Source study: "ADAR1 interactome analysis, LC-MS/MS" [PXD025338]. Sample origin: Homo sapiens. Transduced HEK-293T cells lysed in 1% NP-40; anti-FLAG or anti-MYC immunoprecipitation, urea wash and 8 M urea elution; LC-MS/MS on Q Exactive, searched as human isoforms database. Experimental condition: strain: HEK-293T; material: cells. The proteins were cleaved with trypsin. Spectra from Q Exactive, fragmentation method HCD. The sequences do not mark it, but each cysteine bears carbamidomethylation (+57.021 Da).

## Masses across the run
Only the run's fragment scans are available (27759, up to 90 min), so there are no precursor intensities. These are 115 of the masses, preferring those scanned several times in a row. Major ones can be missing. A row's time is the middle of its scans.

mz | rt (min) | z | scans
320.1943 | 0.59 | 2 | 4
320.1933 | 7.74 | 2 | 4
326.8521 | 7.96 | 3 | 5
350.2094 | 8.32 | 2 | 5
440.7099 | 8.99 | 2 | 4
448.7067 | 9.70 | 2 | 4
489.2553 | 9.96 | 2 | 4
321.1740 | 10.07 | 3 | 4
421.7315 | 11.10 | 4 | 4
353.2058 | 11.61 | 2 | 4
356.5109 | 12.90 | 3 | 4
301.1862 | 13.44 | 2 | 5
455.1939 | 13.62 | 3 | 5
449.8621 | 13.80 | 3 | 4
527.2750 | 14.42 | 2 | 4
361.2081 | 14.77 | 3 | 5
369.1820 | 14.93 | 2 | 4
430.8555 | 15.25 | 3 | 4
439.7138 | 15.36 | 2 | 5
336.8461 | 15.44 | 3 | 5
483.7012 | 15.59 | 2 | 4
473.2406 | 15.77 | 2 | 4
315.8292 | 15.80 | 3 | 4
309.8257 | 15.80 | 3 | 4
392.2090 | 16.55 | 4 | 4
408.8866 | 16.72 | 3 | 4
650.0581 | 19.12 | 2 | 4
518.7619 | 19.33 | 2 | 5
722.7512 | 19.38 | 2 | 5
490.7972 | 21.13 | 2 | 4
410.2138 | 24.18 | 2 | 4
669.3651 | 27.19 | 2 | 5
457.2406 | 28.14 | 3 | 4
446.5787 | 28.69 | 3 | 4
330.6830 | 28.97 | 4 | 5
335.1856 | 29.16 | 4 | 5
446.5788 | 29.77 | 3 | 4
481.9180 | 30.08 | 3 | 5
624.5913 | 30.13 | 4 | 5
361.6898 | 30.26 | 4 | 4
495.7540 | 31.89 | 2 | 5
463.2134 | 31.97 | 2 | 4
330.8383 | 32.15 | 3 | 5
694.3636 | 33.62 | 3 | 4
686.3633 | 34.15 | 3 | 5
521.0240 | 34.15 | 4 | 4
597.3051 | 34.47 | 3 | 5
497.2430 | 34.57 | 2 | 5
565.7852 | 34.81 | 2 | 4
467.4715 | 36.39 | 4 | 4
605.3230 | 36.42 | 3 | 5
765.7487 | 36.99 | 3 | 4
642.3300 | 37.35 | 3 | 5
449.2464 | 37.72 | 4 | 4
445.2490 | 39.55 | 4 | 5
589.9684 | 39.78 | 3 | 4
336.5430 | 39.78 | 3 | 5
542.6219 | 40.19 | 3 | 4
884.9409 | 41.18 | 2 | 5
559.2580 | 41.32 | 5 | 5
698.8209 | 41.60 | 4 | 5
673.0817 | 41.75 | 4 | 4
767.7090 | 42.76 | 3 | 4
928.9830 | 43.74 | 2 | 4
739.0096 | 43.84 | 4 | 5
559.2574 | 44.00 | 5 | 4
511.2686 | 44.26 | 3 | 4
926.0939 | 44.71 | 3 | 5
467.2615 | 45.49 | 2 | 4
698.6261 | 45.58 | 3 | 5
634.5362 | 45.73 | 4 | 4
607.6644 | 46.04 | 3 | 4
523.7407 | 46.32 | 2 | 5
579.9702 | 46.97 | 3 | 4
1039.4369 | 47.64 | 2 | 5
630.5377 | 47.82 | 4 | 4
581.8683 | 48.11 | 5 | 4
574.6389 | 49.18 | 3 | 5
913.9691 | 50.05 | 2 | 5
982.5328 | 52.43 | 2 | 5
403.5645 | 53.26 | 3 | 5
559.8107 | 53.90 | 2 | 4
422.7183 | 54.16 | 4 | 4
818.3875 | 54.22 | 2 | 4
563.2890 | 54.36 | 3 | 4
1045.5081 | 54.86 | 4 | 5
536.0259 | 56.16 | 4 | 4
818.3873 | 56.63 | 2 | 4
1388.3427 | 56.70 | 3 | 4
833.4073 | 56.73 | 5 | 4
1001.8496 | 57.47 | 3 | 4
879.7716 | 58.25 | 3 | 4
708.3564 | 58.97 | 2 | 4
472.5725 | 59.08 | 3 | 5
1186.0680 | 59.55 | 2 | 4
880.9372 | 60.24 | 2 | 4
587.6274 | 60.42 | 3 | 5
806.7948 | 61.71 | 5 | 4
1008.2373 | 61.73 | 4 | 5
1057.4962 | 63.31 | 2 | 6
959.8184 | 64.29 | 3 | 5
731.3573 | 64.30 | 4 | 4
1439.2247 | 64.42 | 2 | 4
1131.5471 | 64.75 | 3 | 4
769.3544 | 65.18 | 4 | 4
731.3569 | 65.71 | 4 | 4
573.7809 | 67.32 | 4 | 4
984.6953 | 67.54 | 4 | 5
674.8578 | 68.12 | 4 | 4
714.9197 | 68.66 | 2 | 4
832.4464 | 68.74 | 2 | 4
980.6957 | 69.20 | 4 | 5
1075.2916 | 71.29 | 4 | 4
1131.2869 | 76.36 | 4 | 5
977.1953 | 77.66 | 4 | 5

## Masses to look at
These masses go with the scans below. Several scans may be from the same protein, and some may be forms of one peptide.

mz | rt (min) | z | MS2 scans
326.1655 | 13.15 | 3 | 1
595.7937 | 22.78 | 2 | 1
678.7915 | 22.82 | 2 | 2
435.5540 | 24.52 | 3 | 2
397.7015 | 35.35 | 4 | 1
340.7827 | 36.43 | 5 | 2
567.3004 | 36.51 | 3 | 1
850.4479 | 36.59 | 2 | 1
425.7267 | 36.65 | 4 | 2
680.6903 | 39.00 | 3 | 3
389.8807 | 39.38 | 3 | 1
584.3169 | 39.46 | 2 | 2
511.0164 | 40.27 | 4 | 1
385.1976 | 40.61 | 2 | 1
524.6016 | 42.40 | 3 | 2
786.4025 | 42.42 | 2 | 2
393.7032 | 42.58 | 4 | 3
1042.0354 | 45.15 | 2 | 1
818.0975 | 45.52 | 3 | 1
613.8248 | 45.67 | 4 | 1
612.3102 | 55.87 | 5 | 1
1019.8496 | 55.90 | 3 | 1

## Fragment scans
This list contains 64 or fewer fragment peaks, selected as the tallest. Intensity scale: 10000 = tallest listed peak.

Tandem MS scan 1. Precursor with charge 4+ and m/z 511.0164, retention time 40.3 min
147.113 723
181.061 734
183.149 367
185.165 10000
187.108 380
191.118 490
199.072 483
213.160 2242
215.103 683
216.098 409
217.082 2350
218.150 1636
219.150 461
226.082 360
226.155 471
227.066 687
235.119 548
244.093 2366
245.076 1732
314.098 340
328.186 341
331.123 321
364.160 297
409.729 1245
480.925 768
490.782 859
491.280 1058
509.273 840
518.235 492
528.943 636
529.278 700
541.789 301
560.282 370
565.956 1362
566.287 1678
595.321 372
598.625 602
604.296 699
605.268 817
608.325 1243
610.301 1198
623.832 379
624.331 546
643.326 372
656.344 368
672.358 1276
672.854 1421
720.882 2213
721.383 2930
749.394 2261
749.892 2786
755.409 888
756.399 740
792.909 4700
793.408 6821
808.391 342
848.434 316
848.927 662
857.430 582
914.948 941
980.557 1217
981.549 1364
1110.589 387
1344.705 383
Marked peaks:
147.113	y1
218.150	y2
509.273	y4
755.409	y6
980.557	y8
490.782	y8^2+
623.832	y10^2+
672.358	y11^2+
720.882	y12^2+
480.925	y12^3+
749.394	y13^2+
792.909	y14^2+
528.943	y14^3+
857.430	y15^2+
914.948	y16^2+
610.301	y16^3+
643.326	y17^3+
213.160	b2
328.186	b3
565.956	b15^3+
848.927	y15-17^2+
185.165	a2
187.108	int. VD-28
199.072	int. Q(deam)S-18
215.103	int. VD
217.082	int. Q(deam)S
226.155	int. PK
235.119	int. PH
245.076	int. DQ(deam)
364.160	int. PHE
491.280	y8^2+ isotope
529.278	y14^3+ isotope
566.287	b15^3+ isotope
624.331	y10^2+ isotope
672.854	y11^2+ isotope
721.383	y12^2+ isotope
749.892	y13^2+ isotope
793.408	y14^2+ isotope
Plausible peptides:
* LVDQ(deam)SGPPHEPKFVYQAK	0.90
From: Double-stranded RNA-specific adenosine deaminase (ADAR, P55265)

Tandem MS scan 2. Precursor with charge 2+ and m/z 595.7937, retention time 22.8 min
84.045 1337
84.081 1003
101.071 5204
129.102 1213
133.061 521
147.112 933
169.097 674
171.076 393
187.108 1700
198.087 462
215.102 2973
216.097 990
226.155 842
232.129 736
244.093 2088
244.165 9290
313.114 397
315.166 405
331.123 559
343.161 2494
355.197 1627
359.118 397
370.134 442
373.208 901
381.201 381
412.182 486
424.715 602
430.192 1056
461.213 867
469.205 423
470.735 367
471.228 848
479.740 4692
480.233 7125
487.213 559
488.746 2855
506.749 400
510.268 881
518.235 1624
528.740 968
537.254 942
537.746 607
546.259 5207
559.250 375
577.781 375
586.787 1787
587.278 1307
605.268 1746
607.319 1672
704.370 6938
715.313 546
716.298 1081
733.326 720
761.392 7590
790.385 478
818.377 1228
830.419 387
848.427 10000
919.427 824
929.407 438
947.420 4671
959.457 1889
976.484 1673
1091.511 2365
Marked peaks:
147.112	y1
244.165	y2
373.208	y3
510.268	y4
607.319	y5
704.370	y6
761.392	y7
381.201	y7^2+
848.427	y8
424.715	y8^2+
976.484	y9
488.746	y9^2+
1091.511	y10
546.259	y10^2+
215.102	b2
343.161	b3
430.192	b4
487.213	b5
818.377	b8
947.420	b9
129.102	y1-18
226.155	y2-18
355.197	y3-18
830.419	y8-18
959.457	y9-17
479.740	y9-18^2+
480.233	y9-17^2+
537.254	y10-18^2+
537.746	y10-17^2+
412.182	b4-18
469.205	b5-18
929.407	b9-18
187.108	a2
315.166	a3
790.385	a8
919.427	a9
586.787	precursor-18^2+
587.278	precursor-17^2+
198.087	int. QS-18
216.097	int. QS
244.093	int. DQ
313.114	int. DQS-18
331.123	int. DQS
461.213	int. PPHE
84.045	imm. E-18
84.081	imm. K-17
101.071	imm. Q
Plausible peptides:
* VDQSGPPHEPK	0.99
From: Double-stranded RNA-specific adenosine deaminase (ADAR, P55265)

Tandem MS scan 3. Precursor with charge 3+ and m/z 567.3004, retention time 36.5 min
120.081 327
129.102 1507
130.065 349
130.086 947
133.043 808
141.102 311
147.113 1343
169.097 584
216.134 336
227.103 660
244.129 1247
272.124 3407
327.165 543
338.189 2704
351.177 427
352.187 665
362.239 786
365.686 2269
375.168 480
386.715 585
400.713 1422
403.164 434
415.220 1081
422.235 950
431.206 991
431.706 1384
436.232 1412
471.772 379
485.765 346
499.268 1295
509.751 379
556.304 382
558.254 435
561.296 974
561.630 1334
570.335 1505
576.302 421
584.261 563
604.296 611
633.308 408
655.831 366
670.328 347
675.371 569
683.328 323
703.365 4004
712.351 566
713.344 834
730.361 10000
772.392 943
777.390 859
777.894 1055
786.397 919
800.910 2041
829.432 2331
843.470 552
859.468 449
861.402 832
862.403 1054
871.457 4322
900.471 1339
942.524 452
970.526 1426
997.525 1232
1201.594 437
Marked peaks:
147.113	y1
362.239	y3
570.335	y5
730.361	y6
365.686	y6^2+
829.432	y7
415.220	y7^2+
900.471	y8
997.525	y9
499.268	y9^2+
772.392	y13^2+
800.910	y14^2+
556.304	b5
703.365	b6
352.187	b6^2+
400.713	b7^2+
871.457	b8
436.232	b8^2+
970.526	b9
485.765	b9^2+
1201.594	b11
713.344	b13^2+
777.390	b14^2+
130.086	y1-17
712.351	y6-18
129.102	a2
675.371	a6
942.524	a9
561.296	precursor-18^3+
141.102	int. PA-28
169.097	int. PA
216.134	int. SK
431.206	int. WFP
120.081	imm. F
133.043	imm. C(cam)
561.630	precursor-18^3+ isotope
777.894	b14^2+ isotope
Plausible peptides:
* VGGRWFPAVCAHSKK	0.99
From: Double-stranded RNA-specific adenosine deaminase (ADAR, P55265)

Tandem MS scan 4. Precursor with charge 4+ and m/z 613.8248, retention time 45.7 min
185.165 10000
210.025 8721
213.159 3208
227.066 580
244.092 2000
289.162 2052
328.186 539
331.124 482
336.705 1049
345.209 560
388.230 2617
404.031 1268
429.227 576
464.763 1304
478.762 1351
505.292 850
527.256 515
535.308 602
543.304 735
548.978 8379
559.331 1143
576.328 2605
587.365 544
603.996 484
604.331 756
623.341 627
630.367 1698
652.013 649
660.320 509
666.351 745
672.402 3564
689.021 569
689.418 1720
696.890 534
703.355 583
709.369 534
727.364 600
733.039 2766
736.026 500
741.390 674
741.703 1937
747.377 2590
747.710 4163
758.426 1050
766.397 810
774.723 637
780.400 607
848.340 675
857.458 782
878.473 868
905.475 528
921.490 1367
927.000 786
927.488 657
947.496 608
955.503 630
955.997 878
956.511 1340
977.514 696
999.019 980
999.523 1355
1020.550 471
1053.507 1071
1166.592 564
Relative to scan 1, the neutral mass is about 411.23 Da heavier. The peaks in common include scan 1's b2 and b3. Shifted by that mass, divided by the ion's charge: that scan's y16^3+ to 747.377 (y20^3+ here), y17^3+ to 780.400 (y21^3+ here).
Marked peaks:
289.162	y3
388.230	y4
559.331	y5
630.367	y6
758.426	y7
921.490	y8
1020.550	y9
696.890	y12^2+
878.473	y15^2+
927.000	y16^2+
955.503	y17^2+
999.019	y18^2+
666.351	y18^3+
747.377	y20^3+
780.400	y21^3+
213.159	b2
328.186	b3
766.397	b14^2+
689.021	b18^3+
185.165	a2
331.124	int. DQS
747.710	y20^3+ isotope
955.997	y17^2+ isotope
999.523	y18^2+ isotope
Plausible peptides:
* LVDQSGPPHEPKFVYQAK(carb)VGGR	0.90
From: Double-stranded RNA-specific adenosine deaminase (ADAR, P55265)

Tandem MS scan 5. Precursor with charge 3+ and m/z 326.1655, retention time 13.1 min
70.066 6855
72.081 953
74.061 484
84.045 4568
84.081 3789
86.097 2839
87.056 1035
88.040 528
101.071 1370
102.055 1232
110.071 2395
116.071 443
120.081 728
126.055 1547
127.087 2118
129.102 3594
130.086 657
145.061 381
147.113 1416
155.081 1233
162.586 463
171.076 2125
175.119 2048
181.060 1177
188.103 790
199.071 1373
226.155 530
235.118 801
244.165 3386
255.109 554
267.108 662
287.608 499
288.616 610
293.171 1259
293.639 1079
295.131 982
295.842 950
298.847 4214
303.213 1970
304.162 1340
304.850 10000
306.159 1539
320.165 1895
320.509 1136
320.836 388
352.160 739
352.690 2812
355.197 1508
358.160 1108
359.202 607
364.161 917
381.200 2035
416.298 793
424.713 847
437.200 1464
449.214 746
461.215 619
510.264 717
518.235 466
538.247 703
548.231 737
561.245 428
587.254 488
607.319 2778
Compared with scan 2, this peptide measures about 214.10 Da lighter. Shared peaks include that scan's y1, y2, y4, y5, y7^2+ and y8^2+.
Marked peaks:
147.113	y1
74.061	y1^2+
244.165	y2
510.264	y4
607.319	y5
304.162	y5^2+
352.690	y6^2+
381.200	y7^2+
424.713	y8^2+
129.102	y1-18
130.086	y1-17
226.155	y2-18
355.197	y3-18
199.071	b2-17
255.109	b3-18
352.160	b4-18
449.214	b5-18
587.254	b6-17
293.639	b6-18^2+
358.160	b7-18^2+
101.071	a1
188.103	a2
320.165	precursor-18^3+
364.161	int. PHE
461.215	int. PPHE
70.066	imm. P
84.045	imm. E-18
84.081	imm. K-17
102.055	imm. E
110.071	imm. H
Plausible peptides:
* QSGPPHEPK	0.99
From: Double-stranded RNA-specific adenosine deaminase (ADAR, P55265)

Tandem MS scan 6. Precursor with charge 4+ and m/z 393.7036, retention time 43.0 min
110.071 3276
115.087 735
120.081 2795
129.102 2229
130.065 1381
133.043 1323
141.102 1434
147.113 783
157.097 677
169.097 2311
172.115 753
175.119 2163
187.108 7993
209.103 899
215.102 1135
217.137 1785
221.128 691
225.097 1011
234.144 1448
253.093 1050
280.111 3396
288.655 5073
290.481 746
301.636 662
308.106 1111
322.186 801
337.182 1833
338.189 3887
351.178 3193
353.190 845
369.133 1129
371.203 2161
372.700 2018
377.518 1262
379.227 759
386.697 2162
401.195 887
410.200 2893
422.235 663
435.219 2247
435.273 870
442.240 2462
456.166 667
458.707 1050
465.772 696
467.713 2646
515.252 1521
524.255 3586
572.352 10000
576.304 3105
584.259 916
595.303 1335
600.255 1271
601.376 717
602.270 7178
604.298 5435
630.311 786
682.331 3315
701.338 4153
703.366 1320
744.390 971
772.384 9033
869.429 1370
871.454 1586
Against scan 3, the neutral mass is about 128.09 Da lighter. The peaks in common include scan 3's b6, b8 and y1. Shifted by that mass, divided by the ion's charge: scan 3's y3 to 234.144 (y2 here), y5 to 442.240 (y4 here), y6 to 602.270 (y5 here), y6^2+ to 301.636 (y5^2+ here), y7 to 701.338 (y6 here).
Marked peaks:
147.113	y1
234.144	y2
371.203	y3
442.240	y4
602.270	y5
301.636	y5^2+
701.338	y6
772.384	y7
869.429	y8
435.219	y8^2+
290.481	y8^3+
157.097	b2
703.366	b6
871.454	b8
584.259	y5-18
353.190	b4-17
129.102	a2
369.133	int. CAH
456.166	int. CAHS
110.071	imm. H
120.081	imm. F
133.043	imm. C(cam)
Plausible peptides:
* VGGRWFPAVCAHSK	0.99
From: Double-stranded RNA-specific adenosine deaminase (ADAR, P55265)

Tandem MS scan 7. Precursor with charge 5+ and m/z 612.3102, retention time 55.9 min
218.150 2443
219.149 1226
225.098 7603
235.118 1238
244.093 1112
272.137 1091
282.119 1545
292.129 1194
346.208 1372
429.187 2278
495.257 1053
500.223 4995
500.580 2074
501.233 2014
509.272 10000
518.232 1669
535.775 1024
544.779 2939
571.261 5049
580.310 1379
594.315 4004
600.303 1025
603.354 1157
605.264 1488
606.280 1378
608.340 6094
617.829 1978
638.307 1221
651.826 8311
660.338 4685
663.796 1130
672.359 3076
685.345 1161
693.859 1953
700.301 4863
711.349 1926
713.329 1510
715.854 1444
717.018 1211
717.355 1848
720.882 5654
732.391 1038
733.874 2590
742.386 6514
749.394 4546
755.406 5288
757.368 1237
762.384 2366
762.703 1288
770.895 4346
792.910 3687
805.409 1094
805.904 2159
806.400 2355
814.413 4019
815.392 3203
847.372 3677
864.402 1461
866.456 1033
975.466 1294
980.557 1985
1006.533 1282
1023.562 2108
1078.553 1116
Relative to scan 1, this peptide measures about 1016.48 Da heavier. Shared peaks include scan 1's y2, y4 and y6.
Marked peaks:
218.150	y2
346.208	y3
509.272	y4
608.340	y5
755.406	y6
1023.562	y8
693.859	y11^2+
742.386	y12^2+
495.257	y12^3+
770.895	y13^2+
814.413	y14^2+
225.098	b2
282.119	b3
429.187	b4
500.223	b5
571.261	b6
700.301	b7
847.372	b8
975.466	b9
544.779	b10^2+
594.315	b11^2+
651.826	b12^2+
715.854	b13^2+
711.349	b20^3+
1006.533	y8-17
685.345	y11-17^2+
733.874	y12-17^2+
762.384	y13-17^2+
805.409	y14-18^2+
805.904	y14-17^2+
535.775	b10-18^2+
235.118	int. PH
244.093	int. DQ
292.129	int. YQ
806.400	y14-17^2+ isotope
Plausible peptides:
* SHGFAAEFKLVDQSGPPHEPK(carb)FVYQAK	0.90
From: Double-stranded RNA-specific adenosine deaminase (ADAR, P55265)

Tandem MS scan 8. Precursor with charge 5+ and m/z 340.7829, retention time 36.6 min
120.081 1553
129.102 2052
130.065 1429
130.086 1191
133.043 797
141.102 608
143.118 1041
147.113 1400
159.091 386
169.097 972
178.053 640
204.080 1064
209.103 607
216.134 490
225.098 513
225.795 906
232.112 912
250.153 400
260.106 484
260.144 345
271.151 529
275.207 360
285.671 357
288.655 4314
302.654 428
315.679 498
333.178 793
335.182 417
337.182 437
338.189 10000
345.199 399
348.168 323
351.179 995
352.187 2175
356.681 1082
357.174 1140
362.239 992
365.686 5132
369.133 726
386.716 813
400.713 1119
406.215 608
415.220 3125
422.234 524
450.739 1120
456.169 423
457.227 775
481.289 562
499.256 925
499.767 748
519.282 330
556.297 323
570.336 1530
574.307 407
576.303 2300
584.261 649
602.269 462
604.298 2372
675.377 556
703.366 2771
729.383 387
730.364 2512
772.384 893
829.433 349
The same neutral mass as scan 3, in a different charge state and at about the same time. Recurring here: scan 3's b7^2+, y1, y3, y5, y6, y6^2+, y7 and y7^2+.
Marked peaks:
147.113	y1
275.207	y2
362.239	y3
250.153	y4^2+
570.336	y5
285.671	y5^2+
730.364	y6
365.686	y6^2+
829.433	y7
415.220	y7^2+
450.739	y8^2+
333.178	y9^3+
556.297	b5
703.366	b6
352.187	b6^2+
400.713	b7^2+
130.086	y1-17
481.289	y4-18
356.681	y6-18^2+
357.174	y6-17^2+
406.215	y7-18^2+
129.102	a2
337.182	precursor-18^5+
141.102	int. PA-28
169.097	int. PA
209.103	int. AH
216.134	int. SK
225.098	int. HS
232.112	int. VC-28
260.106	int. VC
271.151	int. GGR
369.133	int. CAH
456.169	int. CAHS
457.227	int. GGRW
120.081	imm. F
133.043	imm. C(cam)
159.091	imm. W
Plausible peptides:
* VGGRWFPAVCAHSKK	0.99
From: Double-stranded RNA-specific adenosine deaminase (ADAR, P55265)

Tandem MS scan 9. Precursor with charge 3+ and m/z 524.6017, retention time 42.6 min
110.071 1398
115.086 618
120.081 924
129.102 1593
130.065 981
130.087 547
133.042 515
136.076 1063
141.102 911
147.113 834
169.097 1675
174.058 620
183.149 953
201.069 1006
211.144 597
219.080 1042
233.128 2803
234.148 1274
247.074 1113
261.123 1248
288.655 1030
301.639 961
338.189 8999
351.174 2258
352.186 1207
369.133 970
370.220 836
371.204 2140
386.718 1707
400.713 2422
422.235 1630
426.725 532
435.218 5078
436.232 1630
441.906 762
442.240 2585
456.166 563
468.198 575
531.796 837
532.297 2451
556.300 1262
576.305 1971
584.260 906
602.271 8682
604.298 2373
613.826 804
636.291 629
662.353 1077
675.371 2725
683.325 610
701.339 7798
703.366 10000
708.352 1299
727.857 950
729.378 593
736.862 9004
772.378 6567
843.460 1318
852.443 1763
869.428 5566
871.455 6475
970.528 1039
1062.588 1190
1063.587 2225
The same neutral mass as scan 6, at another charge and at about the same time. Recurring here: scan 6's y3, y4, y5, y5^2+, y6, y7, y8 and y8^2+.
Marked peaks:
147.113	y1
234.148	y2
371.204	y3
442.240	y4
602.271	y5
301.639	y5^2+
701.339	y6
351.174	y6^2+
772.378	y7
869.428	y8
435.218	y8^2+
708.352	y12^2+
736.862	y13^2+
370.220	b4
556.300	b5
703.366	b6
352.186	b6^2+
400.713	b7^2+
871.455	b8
436.232	b8^2+
970.528	b9
130.087	y1-17
584.260	y5-18
683.325	y6-18
727.857	y13-18^2+
129.102	a2
675.371	a6
843.460	a8
141.102	int. PA-28
169.097	int. PA
369.133	int. CAH
456.166	int. CAHS
468.198	int. VCAH
636.291	int. PAVCAH
110.071	imm. H
120.081	imm. F
133.042	imm. C(cam)
Plausible peptides:
* VGGRWFPAVCAHSK	0.99
From: Double-stranded RNA-specific adenosine deaminase (ADAR, P55265)

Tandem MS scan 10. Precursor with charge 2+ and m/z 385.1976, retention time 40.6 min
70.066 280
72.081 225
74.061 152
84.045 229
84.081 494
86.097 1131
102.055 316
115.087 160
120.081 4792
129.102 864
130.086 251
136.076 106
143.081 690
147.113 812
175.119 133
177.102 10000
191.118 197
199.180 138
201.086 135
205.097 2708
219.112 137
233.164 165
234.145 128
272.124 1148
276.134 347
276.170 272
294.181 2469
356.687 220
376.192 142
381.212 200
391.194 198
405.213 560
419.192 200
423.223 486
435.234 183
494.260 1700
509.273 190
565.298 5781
Marked peaks:
147.113	y1
294.181	y2
423.223	y3
494.260	y4
565.298	y5
356.687	y6^2+
205.097	b2
276.134	b3
129.102	y1-18
130.086	y1-17
276.170	y2-18
405.213	y3-18
177.102	a2
376.192	precursor-18^2+
115.087	int. AA-28
143.081	int. AA
191.118	int. FA-28
201.086	int. AE
219.112	int. FA
272.124	int. AAE
419.192	int. FAAE
84.045	imm. E-18
84.081	imm. K-17
102.055	imm. E
120.081	imm. F
Plausible peptides:
* GFAAEFK	0.99
From: Double-stranded RNA-specific adenosine deaminase (ADAR, P55265)

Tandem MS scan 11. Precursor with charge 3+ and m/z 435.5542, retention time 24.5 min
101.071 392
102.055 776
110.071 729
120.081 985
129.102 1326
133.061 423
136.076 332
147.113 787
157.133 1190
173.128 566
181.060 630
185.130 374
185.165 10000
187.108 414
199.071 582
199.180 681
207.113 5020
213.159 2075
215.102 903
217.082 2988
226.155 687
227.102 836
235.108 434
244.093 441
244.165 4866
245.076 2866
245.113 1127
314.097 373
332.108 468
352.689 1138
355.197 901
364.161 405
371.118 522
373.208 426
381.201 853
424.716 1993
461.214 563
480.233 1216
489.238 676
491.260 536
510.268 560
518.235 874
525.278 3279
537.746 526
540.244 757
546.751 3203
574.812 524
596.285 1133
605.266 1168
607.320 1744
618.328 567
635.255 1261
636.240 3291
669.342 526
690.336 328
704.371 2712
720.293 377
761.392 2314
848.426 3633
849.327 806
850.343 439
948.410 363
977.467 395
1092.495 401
Compared with scan 1, the neutral mass is about 736.40 Da lighter. The peaks in common include scan 1's b2 and y1. Shifted by that mass, divided by the ion's charge: that scan's y8 to 244.165 (y2 here), y12^2+ to 352.689 (y6^2+ here), y13^2+ to 381.201 (y7^2+ here), y14^2+ to 424.716 (y8^2+ here), y15^2+ to 489.238 (y9^2+ here).
Marked peaks:
147.113	y1
244.165	y2
373.208	y3
187.108	y3^2+
510.268	y4
607.320	y5
704.371	y6
352.689	y6^2+
761.392	y7
381.201	y7^2+
848.426	y8
424.716	y8^2+
977.467	y9
489.238	y9^2+
1092.495	y10
546.751	y10^2+
596.285	y11^2+
213.159	b2
129.102	y1-18
226.155	y2-18
355.197	y3-18
480.233	y9-18^2+
537.746	y10-18^2+
185.165	a2
199.071	int. Q(deam)S-18
215.102	int. VD
217.082	int. Q(deam)S
227.102	int. EP
245.076	int. DQ(deam)
314.097	int. DQ(deam)S-18
332.108	int. DQ(deam)S
364.161	int. PHE
461.214	int. PPHE
102.055	imm. E
110.071	imm. H
Plausible peptides:
* LVDQ(deam)SGPPHEPK	0.99
From: Double-stranded RNA-specific adenosine deaminase (ADAR, P55265)

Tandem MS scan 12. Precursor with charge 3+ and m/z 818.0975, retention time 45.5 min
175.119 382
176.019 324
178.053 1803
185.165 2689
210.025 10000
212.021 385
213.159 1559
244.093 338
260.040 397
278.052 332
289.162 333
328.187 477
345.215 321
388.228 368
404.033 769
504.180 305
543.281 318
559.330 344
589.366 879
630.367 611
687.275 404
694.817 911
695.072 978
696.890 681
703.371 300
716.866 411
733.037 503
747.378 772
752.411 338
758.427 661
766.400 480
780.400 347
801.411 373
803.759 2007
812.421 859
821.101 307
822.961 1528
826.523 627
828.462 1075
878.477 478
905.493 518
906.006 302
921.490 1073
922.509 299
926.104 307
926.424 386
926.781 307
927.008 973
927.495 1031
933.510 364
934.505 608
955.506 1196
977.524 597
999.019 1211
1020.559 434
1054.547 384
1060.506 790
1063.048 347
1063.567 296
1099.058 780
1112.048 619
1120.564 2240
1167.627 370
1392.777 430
Same neutral mass as scan 4, at another charge and at about the same time. The peaks in common include that scan's y8, y9, y12^2+, y15^2+, y17^2+, y18^2+, y20^3+ and y21^3+.
Marked peaks:
175.119	y1
289.162	y3
388.228	y4
559.330	y5
630.367	y6
758.427	y7
921.490	y8
1020.559	y9
1167.627	y10
1392.777	y12
696.890	y12^2+
878.477	y15^2+
955.506	y17^2+
999.019	y18^2+
1063.048	y19^2+
1120.564	y20^2+
747.378	y20^3+
780.400	y21^3+
213.159	b2
328.187	b3
543.281	b5
1060.506	b10
716.866	b13^2+
766.400	b14^2+
752.411	y13-18^2+
1054.547	y19-17^2+
1112.048	y20-17^2+
185.165	a2
812.421	precursor-17^3+
Plausible peptides:
* LVDQSGPPHEPKFVYQAK(carb)VGGR	0.90
From: Double-stranded RNA-specific adenosine deaminase (ADAR, P55265)

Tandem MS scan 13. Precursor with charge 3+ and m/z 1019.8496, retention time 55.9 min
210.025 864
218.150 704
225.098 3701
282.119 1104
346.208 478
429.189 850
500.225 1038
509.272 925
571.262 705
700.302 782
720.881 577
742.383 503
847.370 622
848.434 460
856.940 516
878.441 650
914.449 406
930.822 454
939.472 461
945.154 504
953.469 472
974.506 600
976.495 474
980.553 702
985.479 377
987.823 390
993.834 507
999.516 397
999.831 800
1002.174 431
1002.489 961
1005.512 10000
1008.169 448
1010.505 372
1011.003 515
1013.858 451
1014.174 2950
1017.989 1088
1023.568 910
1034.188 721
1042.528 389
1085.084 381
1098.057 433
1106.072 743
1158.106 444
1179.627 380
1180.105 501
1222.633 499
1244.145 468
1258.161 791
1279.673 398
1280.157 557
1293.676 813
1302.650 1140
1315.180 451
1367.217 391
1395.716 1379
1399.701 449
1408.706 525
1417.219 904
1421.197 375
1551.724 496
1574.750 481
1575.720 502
The same neutral mass as scan 7, at another charge and at about the same time. Recurring here: that scan's b6, b7, b8, y2, y3, y4, y8 and y12^2+.
Marked peaks:
218.150	y2
346.208	y3
509.272	y4
1023.568	y8
742.383	y12^2+
878.441	y15^2+
985.479	y17^2+
1106.072	y19^2+
1179.627	y20^2+
1244.145	y21^2+
1279.673	y22^2+
1315.180	y23^2+
1417.219	y25^2+
945.154	y25^3+
225.098	b2
282.119	b3
429.189	b4
500.225	b5
571.262	b6
700.302	b7
847.370	b8
1302.650	b12
1574.750	b15
953.469	b18^2+
1017.989	b19^2+
976.495	y17-18^2+
1408.706	y25-17^2+
1013.858	precursor-18^3+
1014.174	precursor-17^3+
Plausible peptides:
* SHGFAAEFKLVDQSGPPHEPK(carb)FVYQAK	0.80
From: Double-stranded RNA-specific adenosine deaminase (ADAR, P55265), if the peptide is right

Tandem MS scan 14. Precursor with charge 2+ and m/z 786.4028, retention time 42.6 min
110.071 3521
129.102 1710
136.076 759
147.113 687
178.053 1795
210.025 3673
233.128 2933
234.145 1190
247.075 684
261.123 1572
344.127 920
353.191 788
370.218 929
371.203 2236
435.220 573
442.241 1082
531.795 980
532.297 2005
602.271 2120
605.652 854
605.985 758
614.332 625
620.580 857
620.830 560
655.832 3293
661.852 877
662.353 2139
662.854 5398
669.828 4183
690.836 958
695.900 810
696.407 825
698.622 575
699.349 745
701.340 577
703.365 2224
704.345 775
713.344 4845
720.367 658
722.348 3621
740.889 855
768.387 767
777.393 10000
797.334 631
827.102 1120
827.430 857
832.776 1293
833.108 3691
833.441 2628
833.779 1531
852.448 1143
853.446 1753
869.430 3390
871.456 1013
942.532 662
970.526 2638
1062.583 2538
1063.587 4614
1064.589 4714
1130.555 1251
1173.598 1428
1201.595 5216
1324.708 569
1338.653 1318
Same neutral mass as scan 6, at another charge and at about the same time. The peaks in common include that scan's y1, y2, y3, y4, y5, y6, y8 and y8^2+.
Marked peaks:
147.113	y1
234.145	y2
371.203	y3
442.241	y4
602.271	y5
701.340	y6
869.430	y8
435.220	y8^2+
370.218	b4
703.365	b6
871.456	b8
970.526	b9
1130.555	b10
1201.595	b11
1338.653	b12
669.828	b12^2+
713.344	b13^2+
699.349	y12-18^2+
353.191	b4-17
853.446	b8-18
704.345	b13-18^2+
129.102	a2
942.532	a9
1173.598	a11
777.393	precursor-18^2+
110.071	imm. H
Plausible peptides:
* VGGRWFPAVCAHSK	0.90
From: Double-stranded RNA-specific adenosine deaminase (ADAR, P55265)

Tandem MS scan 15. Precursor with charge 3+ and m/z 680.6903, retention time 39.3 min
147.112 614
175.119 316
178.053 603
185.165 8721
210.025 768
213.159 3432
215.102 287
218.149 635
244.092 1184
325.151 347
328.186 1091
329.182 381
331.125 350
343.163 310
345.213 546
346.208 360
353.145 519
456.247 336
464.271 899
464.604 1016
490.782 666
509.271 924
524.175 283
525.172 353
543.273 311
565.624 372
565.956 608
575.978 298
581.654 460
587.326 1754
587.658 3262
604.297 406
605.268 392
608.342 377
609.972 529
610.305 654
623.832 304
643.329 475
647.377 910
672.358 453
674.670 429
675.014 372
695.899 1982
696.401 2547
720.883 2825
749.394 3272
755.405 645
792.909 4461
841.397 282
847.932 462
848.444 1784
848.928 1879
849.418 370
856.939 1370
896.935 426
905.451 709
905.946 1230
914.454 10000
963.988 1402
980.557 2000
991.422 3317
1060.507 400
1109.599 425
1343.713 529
Against scan 1, the neutral mass is about 0.99 Da lighter. Recurring here: that scan's y6, y8, y8^2+, y10^2+, y11^2+, y12^2+, y13^2+ and y14^2+. Shifted by that mass, divided by the ion's charge: that scan's y15^2+ to 856.939, y16^2+ to 914.454, y16^3+ to 609.972.
Marked peaks:
147.112	y1
218.149	y2
346.208	y3
509.271	y4
608.342	y5
755.405	y6
980.557	y8
490.782	y8^2+
1109.599	y9
623.832	y10^2+
1343.713	y11
672.358	y11^2+
720.883	y12^2+
749.394	y13^2+
792.909	y14^2+
856.939	y15^2+
914.454	y16^2+
609.972	y16^3+
963.988	y17^2+
213.159	b2
328.186	b3
456.247	b4
543.273	b5
1060.507	b10
643.329	b12^2+
847.932	b15^2+
329.182	y3-17
905.451	y16-18^2+
905.946	y16-17^2+
185.165	a2
675.014	precursor-17^3+
215.102	int. VD
244.092	int. DQ
331.125	int. DQS
343.163	int. VDQ
610.305	y16^3+ isotope
Plausible peptides:
* LVDQSGPPHEPKFVYQAK	0.99
From: Double-stranded RNA-specific adenosine deaminase (ADAR, P55265)

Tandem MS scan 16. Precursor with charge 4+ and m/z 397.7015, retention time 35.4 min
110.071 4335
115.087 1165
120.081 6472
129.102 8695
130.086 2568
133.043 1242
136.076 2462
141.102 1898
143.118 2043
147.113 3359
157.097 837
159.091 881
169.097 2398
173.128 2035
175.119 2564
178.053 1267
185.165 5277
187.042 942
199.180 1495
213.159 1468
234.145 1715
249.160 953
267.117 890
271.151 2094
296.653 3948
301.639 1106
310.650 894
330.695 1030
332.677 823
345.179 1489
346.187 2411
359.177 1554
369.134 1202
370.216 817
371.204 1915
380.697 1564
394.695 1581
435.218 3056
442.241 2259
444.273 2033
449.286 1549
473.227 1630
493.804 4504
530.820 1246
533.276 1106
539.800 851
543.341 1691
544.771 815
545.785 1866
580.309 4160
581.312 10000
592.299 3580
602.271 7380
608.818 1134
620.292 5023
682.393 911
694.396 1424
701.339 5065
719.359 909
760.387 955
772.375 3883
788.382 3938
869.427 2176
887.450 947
Against scan 14, this peptide measures about 15.99 Da heavier. Shared peaks include that scan's y1, y2, y3, y4, y5, y6, y8 and y8^2+. Shifted by that mass: scan 14's b6 to 719.359, b8 to 887.450.
Marked peaks:
147.113	y1
234.145	y2
371.204	y3
442.241	y4
602.271	y5
301.639	y5^2+
701.339	y6
772.375	y7
869.427	y8
435.218	y8^2+
157.097	b2
370.216	b4
719.359	b6
887.450	b8
130.086	y1-17
129.102	a2
271.151	int. GGR
369.134	int. CAH
473.227	int. GGRW(ox)
110.071	imm. H
120.081	imm. F
133.043	imm. C(cam)
159.091	imm. W
Plausible peptides:
* VGGRW(ox)FPAVCAHSK	0.70
From: Double-stranded RNA-specific adenosine deaminase (ADAR, P55265), if the peptide is right

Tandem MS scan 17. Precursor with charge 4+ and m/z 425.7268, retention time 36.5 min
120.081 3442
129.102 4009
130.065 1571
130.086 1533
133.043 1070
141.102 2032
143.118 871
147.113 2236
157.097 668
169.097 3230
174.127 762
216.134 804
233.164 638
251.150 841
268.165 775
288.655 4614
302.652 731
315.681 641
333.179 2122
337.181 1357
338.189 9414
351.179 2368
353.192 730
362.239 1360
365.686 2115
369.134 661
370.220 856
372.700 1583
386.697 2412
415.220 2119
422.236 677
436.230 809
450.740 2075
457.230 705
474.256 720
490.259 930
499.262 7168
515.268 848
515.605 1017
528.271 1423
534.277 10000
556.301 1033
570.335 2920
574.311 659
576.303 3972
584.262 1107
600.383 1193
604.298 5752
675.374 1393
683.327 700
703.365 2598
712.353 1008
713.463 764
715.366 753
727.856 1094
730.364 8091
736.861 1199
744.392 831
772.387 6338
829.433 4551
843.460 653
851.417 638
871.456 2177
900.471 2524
The same neutral mass as scan 8, at another charge and at about the same time. Shared peaks include scan 8's y3, y5, y6, y6^2+, y7, y7^2+, y8^2+ and y9^3+.
Marked peaks:
147.113	y1
362.239	y3
570.335	y5
730.364	y6
365.686	y6^2+
829.433	y7
415.220	y7^2+
900.471	y8
450.740	y8^2+
499.262	y9^2+
333.179	y9^3+
515.268	y13^3+
534.277	y14^3+
157.097	b2
370.220	b4
556.301	b5
703.365	b6
871.456	b8
436.230	b8^2+
130.086	y1-17
712.353	y6-18
490.259	y9-18^2+
353.192	b4-17
129.102	a2
675.374	a6
843.460	a8
141.102	int. PA-28
169.097	int. PA
216.134	int. SK
268.165	int. PAV
369.134	int. CAH
457.230	int. GGRW
120.081	imm. F
133.043	imm. C(cam)
515.605	y13^3+ isotope
Plausible peptides:
* VGGRWFPAVCAHSKK	0.99
From: Double-stranded RNA-specific adenosine deaminase (ADAR, P55265)

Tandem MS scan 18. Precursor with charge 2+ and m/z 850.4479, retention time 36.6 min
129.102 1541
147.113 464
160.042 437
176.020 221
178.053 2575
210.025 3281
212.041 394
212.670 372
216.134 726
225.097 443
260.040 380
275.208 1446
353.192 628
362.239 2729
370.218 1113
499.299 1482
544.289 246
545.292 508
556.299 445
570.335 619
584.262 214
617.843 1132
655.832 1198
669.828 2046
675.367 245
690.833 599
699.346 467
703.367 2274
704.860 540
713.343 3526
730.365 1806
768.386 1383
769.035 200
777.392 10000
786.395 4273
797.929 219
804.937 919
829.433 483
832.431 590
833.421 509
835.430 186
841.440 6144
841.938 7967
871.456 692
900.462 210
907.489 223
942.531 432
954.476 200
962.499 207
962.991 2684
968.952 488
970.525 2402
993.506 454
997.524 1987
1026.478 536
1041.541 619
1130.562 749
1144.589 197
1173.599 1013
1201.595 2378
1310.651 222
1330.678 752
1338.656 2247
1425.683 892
The same neutral mass as scan 3, at another charge and at about the same time. The peaks in common include scan 3's b14^2+, y1, y3, y5, y6, y7, y8 and y9.
Marked peaks:
147.113	y1
275.208	y2
362.239	y3
499.299	y4
570.335	y5
730.365	y6
829.433	y7
900.462	y8
997.524	y9
1144.589	y10
1330.678	y11
370.218	b4
556.299	b5
703.367	b6
871.456	b8
970.525	b9
1130.562	b10
1201.595	b11
1338.656	b12
669.828	b12^2+
1425.683	b13
713.343	b13^2+
777.392	b14^2+
353.192	b4-17
768.386	b14-18^2+
129.102	a2
942.531	a9
1173.599	a11
1310.651	a12
841.440	precursor-18^2+
841.938	precursor-17^2+
216.134	int. SK
225.097	int. HS
Plausible peptides:
* VGGRWFPAVCAHSKK	0.99
From: Double-stranded RNA-specific adenosine deaminase (ADAR, P55265)

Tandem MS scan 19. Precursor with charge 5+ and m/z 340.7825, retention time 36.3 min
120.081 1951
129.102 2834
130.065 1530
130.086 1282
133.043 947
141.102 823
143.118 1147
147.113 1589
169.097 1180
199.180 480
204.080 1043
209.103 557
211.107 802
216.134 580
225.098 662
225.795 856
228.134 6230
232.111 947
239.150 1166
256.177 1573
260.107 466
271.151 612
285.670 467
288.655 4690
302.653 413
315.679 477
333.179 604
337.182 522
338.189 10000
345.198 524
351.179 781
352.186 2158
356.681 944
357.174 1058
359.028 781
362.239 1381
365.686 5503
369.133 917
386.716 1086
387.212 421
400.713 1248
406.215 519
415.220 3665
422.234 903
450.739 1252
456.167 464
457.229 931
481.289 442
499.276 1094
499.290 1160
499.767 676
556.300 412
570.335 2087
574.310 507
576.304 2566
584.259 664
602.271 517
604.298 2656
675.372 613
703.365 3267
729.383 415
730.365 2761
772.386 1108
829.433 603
Same neutral mass as scan 17, at another charge and at about the same time. Recurring here: scan 17's y3, y5, y6, y6^2+, y7, y7^2+, y8^2+ and y9^3+.
Marked peaks:
147.113	y1
362.239	y3
570.335	y5
285.670	y5^2+
730.365	y6
365.686	y6^2+
829.433	y7
415.220	y7^2+
450.739	y8^2+
333.179	y9^3+
556.300	b5
703.365	b6
352.186	b6^2+
400.713	b7^2+
130.086	y1-17
481.289	y4-18
356.681	y6-18^2+
357.174	y6-17^2+
406.215	y7-18^2+
129.102	a2
675.372	a6
337.182	precursor-18^5+
141.102	int. PA-28
169.097	int. PA
209.103	int. AH
216.134	int. SK
225.098	int. HS
232.111	int. VC-28
260.107	int. VC
271.151	int. GGR
369.133	int. CAH
456.167	int. CAHS
457.229	int. GGRW
120.081	imm. F
133.043	imm. C(cam)
Plausible peptides:
* VGGRWFPAVCAHSKK	0.99
From: Double-stranded RNA-specific adenosine deaminase (ADAR, P55265)

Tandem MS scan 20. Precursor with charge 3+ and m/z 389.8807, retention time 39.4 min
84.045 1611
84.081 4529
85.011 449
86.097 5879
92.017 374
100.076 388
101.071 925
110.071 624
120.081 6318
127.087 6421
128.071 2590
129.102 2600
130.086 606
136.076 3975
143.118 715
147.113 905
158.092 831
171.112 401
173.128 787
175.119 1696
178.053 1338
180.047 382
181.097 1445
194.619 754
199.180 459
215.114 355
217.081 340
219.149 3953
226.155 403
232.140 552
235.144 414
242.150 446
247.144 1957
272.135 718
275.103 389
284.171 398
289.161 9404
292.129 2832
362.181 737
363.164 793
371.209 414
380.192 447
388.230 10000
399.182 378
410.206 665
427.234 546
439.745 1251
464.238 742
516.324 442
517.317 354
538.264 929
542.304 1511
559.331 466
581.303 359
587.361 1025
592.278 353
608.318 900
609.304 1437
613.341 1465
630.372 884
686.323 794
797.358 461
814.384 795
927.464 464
Against scan 4, this peptide measures about 1284.65 Da lighter. Shared peaks include scan 4's y3, y4, y5 and y6.
Marked peaks:
175.119	y1
232.140	y2
289.161	y3
388.230	y4
194.619	y4^2+
559.331	y5
630.372	y6
247.144	b2
410.206	b3
538.264	b4
609.304	b5
158.092	y1-17
215.114	y2-17
272.135	y3-17
542.304	y5-17
613.341	y6-17
592.278	b5-17
219.149	a2
292.129	int. YQ
363.164	int. YQA
84.045	imm. Q-17
101.071	imm. Q
120.081	imm. F
136.076	imm. Y
Plausible peptides:
* FVYQAK(carb)VGGR	0.90
From: Double-stranded RNA-specific adenosine deaminase (ADAR, P55265)

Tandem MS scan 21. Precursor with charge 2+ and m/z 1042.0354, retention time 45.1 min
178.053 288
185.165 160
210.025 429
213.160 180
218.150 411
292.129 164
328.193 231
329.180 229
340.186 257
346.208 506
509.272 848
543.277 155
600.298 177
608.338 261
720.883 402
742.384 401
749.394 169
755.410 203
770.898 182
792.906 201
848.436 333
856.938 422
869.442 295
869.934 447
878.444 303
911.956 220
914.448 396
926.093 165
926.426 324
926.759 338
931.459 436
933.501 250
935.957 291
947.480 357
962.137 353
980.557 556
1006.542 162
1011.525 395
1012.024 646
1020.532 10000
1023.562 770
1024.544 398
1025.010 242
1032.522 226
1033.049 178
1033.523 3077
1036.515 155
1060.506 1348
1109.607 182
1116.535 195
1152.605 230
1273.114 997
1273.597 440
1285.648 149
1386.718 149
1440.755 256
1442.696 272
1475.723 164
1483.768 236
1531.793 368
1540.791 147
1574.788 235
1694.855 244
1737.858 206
Against scan 15, this peptide measures about 43.01 Da heavier. Recurring here: scan 15's b2, b5, b10, y2, y3, y4, y5 and y6. Shifted by that mass, divided by the ion's charge: that scan's y8 to 1023.562, y9 to 1152.605, y11 to 1386.718, y12^2+ to 742.384, y13^2+ to 770.898.
Marked peaks:
218.150	y2
346.208	y3
509.272	y4
608.338	y5
755.410	y6
1023.562	y8
1152.605	y9
1386.718	y11
1483.768	y12
742.384	y12^2+
1540.791	y13
770.898	y13^2+
878.444	y15^2+
935.957	y16^2+
213.160	b2
543.277	b5
600.298	b6
931.459	b9
1060.506	b10
1475.723	b13
1574.788	b14
1737.858	b15
329.180	y3-17
1006.542	y8-17
869.934	y15-17^2+
185.165	a2
1033.523	precursor-17^2+
Plausible peptides:
* LVDQSGPPHEPK(carb)FVYQAK	0.90
From: Double-stranded RNA-specific adenosine deaminase (ADAR, P55265)

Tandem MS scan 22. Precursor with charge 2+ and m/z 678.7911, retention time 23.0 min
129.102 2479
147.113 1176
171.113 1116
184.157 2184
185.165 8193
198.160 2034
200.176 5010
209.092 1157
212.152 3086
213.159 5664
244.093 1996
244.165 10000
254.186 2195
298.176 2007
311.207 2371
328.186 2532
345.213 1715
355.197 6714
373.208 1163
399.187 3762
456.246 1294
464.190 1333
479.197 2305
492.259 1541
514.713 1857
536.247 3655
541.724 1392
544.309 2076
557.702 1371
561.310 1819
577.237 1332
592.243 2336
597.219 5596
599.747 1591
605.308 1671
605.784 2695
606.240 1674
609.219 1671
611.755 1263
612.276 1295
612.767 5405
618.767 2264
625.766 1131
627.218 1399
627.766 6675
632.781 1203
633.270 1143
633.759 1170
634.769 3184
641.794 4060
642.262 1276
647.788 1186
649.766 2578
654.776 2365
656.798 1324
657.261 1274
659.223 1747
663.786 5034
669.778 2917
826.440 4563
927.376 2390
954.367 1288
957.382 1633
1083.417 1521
Marked peaks: -
Plausible peptides: not identified

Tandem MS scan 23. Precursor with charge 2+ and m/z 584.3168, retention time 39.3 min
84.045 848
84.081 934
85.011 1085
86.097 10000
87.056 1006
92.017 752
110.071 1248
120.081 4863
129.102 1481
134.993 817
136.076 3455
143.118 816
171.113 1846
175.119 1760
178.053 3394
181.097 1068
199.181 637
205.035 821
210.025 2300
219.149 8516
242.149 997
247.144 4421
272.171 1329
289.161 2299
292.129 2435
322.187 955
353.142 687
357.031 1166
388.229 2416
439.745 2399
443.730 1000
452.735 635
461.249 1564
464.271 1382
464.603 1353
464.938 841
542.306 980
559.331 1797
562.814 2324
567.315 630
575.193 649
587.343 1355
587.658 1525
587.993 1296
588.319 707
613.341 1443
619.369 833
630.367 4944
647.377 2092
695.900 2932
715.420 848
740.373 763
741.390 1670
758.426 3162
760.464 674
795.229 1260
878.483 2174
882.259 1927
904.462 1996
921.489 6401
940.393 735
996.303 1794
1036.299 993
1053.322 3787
Same neutral mass as scan 20, at another charge and at about the same time. Recurring here: scan 20's b2, y1, y3, y4, y5 and y6.
Marked peaks:
175.119	y1
289.161	y3
388.229	y4
559.331	y5
630.367	y6
758.426	y7
921.489	y8
461.249	y8^2+
247.144	b2
542.306	y5-17
613.341	y6-17
904.462	y8-17
452.735	y8-17^2+
219.149	a2
292.129	int. YQ
84.045	imm. Q-17
120.081	imm. F
136.076	imm. Y
Plausible peptides:
* FVYQAK(carb)VGGR	0.90
From: Double-stranded RNA-specific adenosine deaminase (ADAR, P55265)

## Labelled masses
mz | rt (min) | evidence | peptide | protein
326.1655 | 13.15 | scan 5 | QSGPPHEPK | ADAR
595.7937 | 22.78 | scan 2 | VDQSGPPHEPK | ADAR
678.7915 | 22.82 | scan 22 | unknown | -
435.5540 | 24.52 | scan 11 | LVDQ(deam)SGPPHEPK | ADAR
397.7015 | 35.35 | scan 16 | VGGRW(ox)FPAVCAHSK (uncertain) | ADAR, if the peptide is right
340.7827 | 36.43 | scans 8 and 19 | VGGRWFPAVCAHSKK | ADAR
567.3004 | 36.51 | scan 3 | VGGRWFPAVCAHSKK | ADAR
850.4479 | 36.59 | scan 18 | VGGRWFPAVCAHSKK | ADAR
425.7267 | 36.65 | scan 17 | VGGRWFPAVCAHSKK | ADAR
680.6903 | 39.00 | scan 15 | LVDQSGPPHEPKFVYQAK | ADAR
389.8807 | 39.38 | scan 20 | FVYQAK(carb)VGGR | ADAR
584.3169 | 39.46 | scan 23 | FVYQAK(carb)VGGR | ADAR
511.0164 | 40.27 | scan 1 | LVDQ(deam)SGPPHEPKFVYQAK | ADAR
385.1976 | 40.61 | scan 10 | GFAAEFK | ADAR
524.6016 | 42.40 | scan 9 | VGGRWFPAVCAHSK | ADAR
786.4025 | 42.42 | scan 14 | VGGRWFPAVCAHSK | ADAR
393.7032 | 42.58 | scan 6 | VGGRWFPAVCAHSK | ADAR
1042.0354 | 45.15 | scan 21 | LVDQSGPPHEPK(carb)FVYQAK | ADAR
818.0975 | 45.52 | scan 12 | LVDQSGPPHEPKFVYQAK(carb)VGGR | ADAR
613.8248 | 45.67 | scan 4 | LVDQSGPPHEPKFVYQAK(carb)VGGR | ADAR
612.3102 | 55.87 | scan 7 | SHGFAAEFKLVDQSGPPHEPK(carb)FVYQAK | ADAR
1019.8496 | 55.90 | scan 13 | SHGFAAEFKLVDQSGPPHEPK(carb)FVYQAK (uncertain) | ADAR, if the peptide is right

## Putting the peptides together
- Scans 1, 2, 3, 4, 5, 6, 7, 8, 9, 10, 11, 12, 14, 15, 17, 18, 19, 20, 21 and 23: 10 peptides of Double-stranded RNA-specific adenosine deaminase (ADAR, P55265). These scans cover residues 737-778 of its 1226 residues. Scans 13 and 16 may belong here too.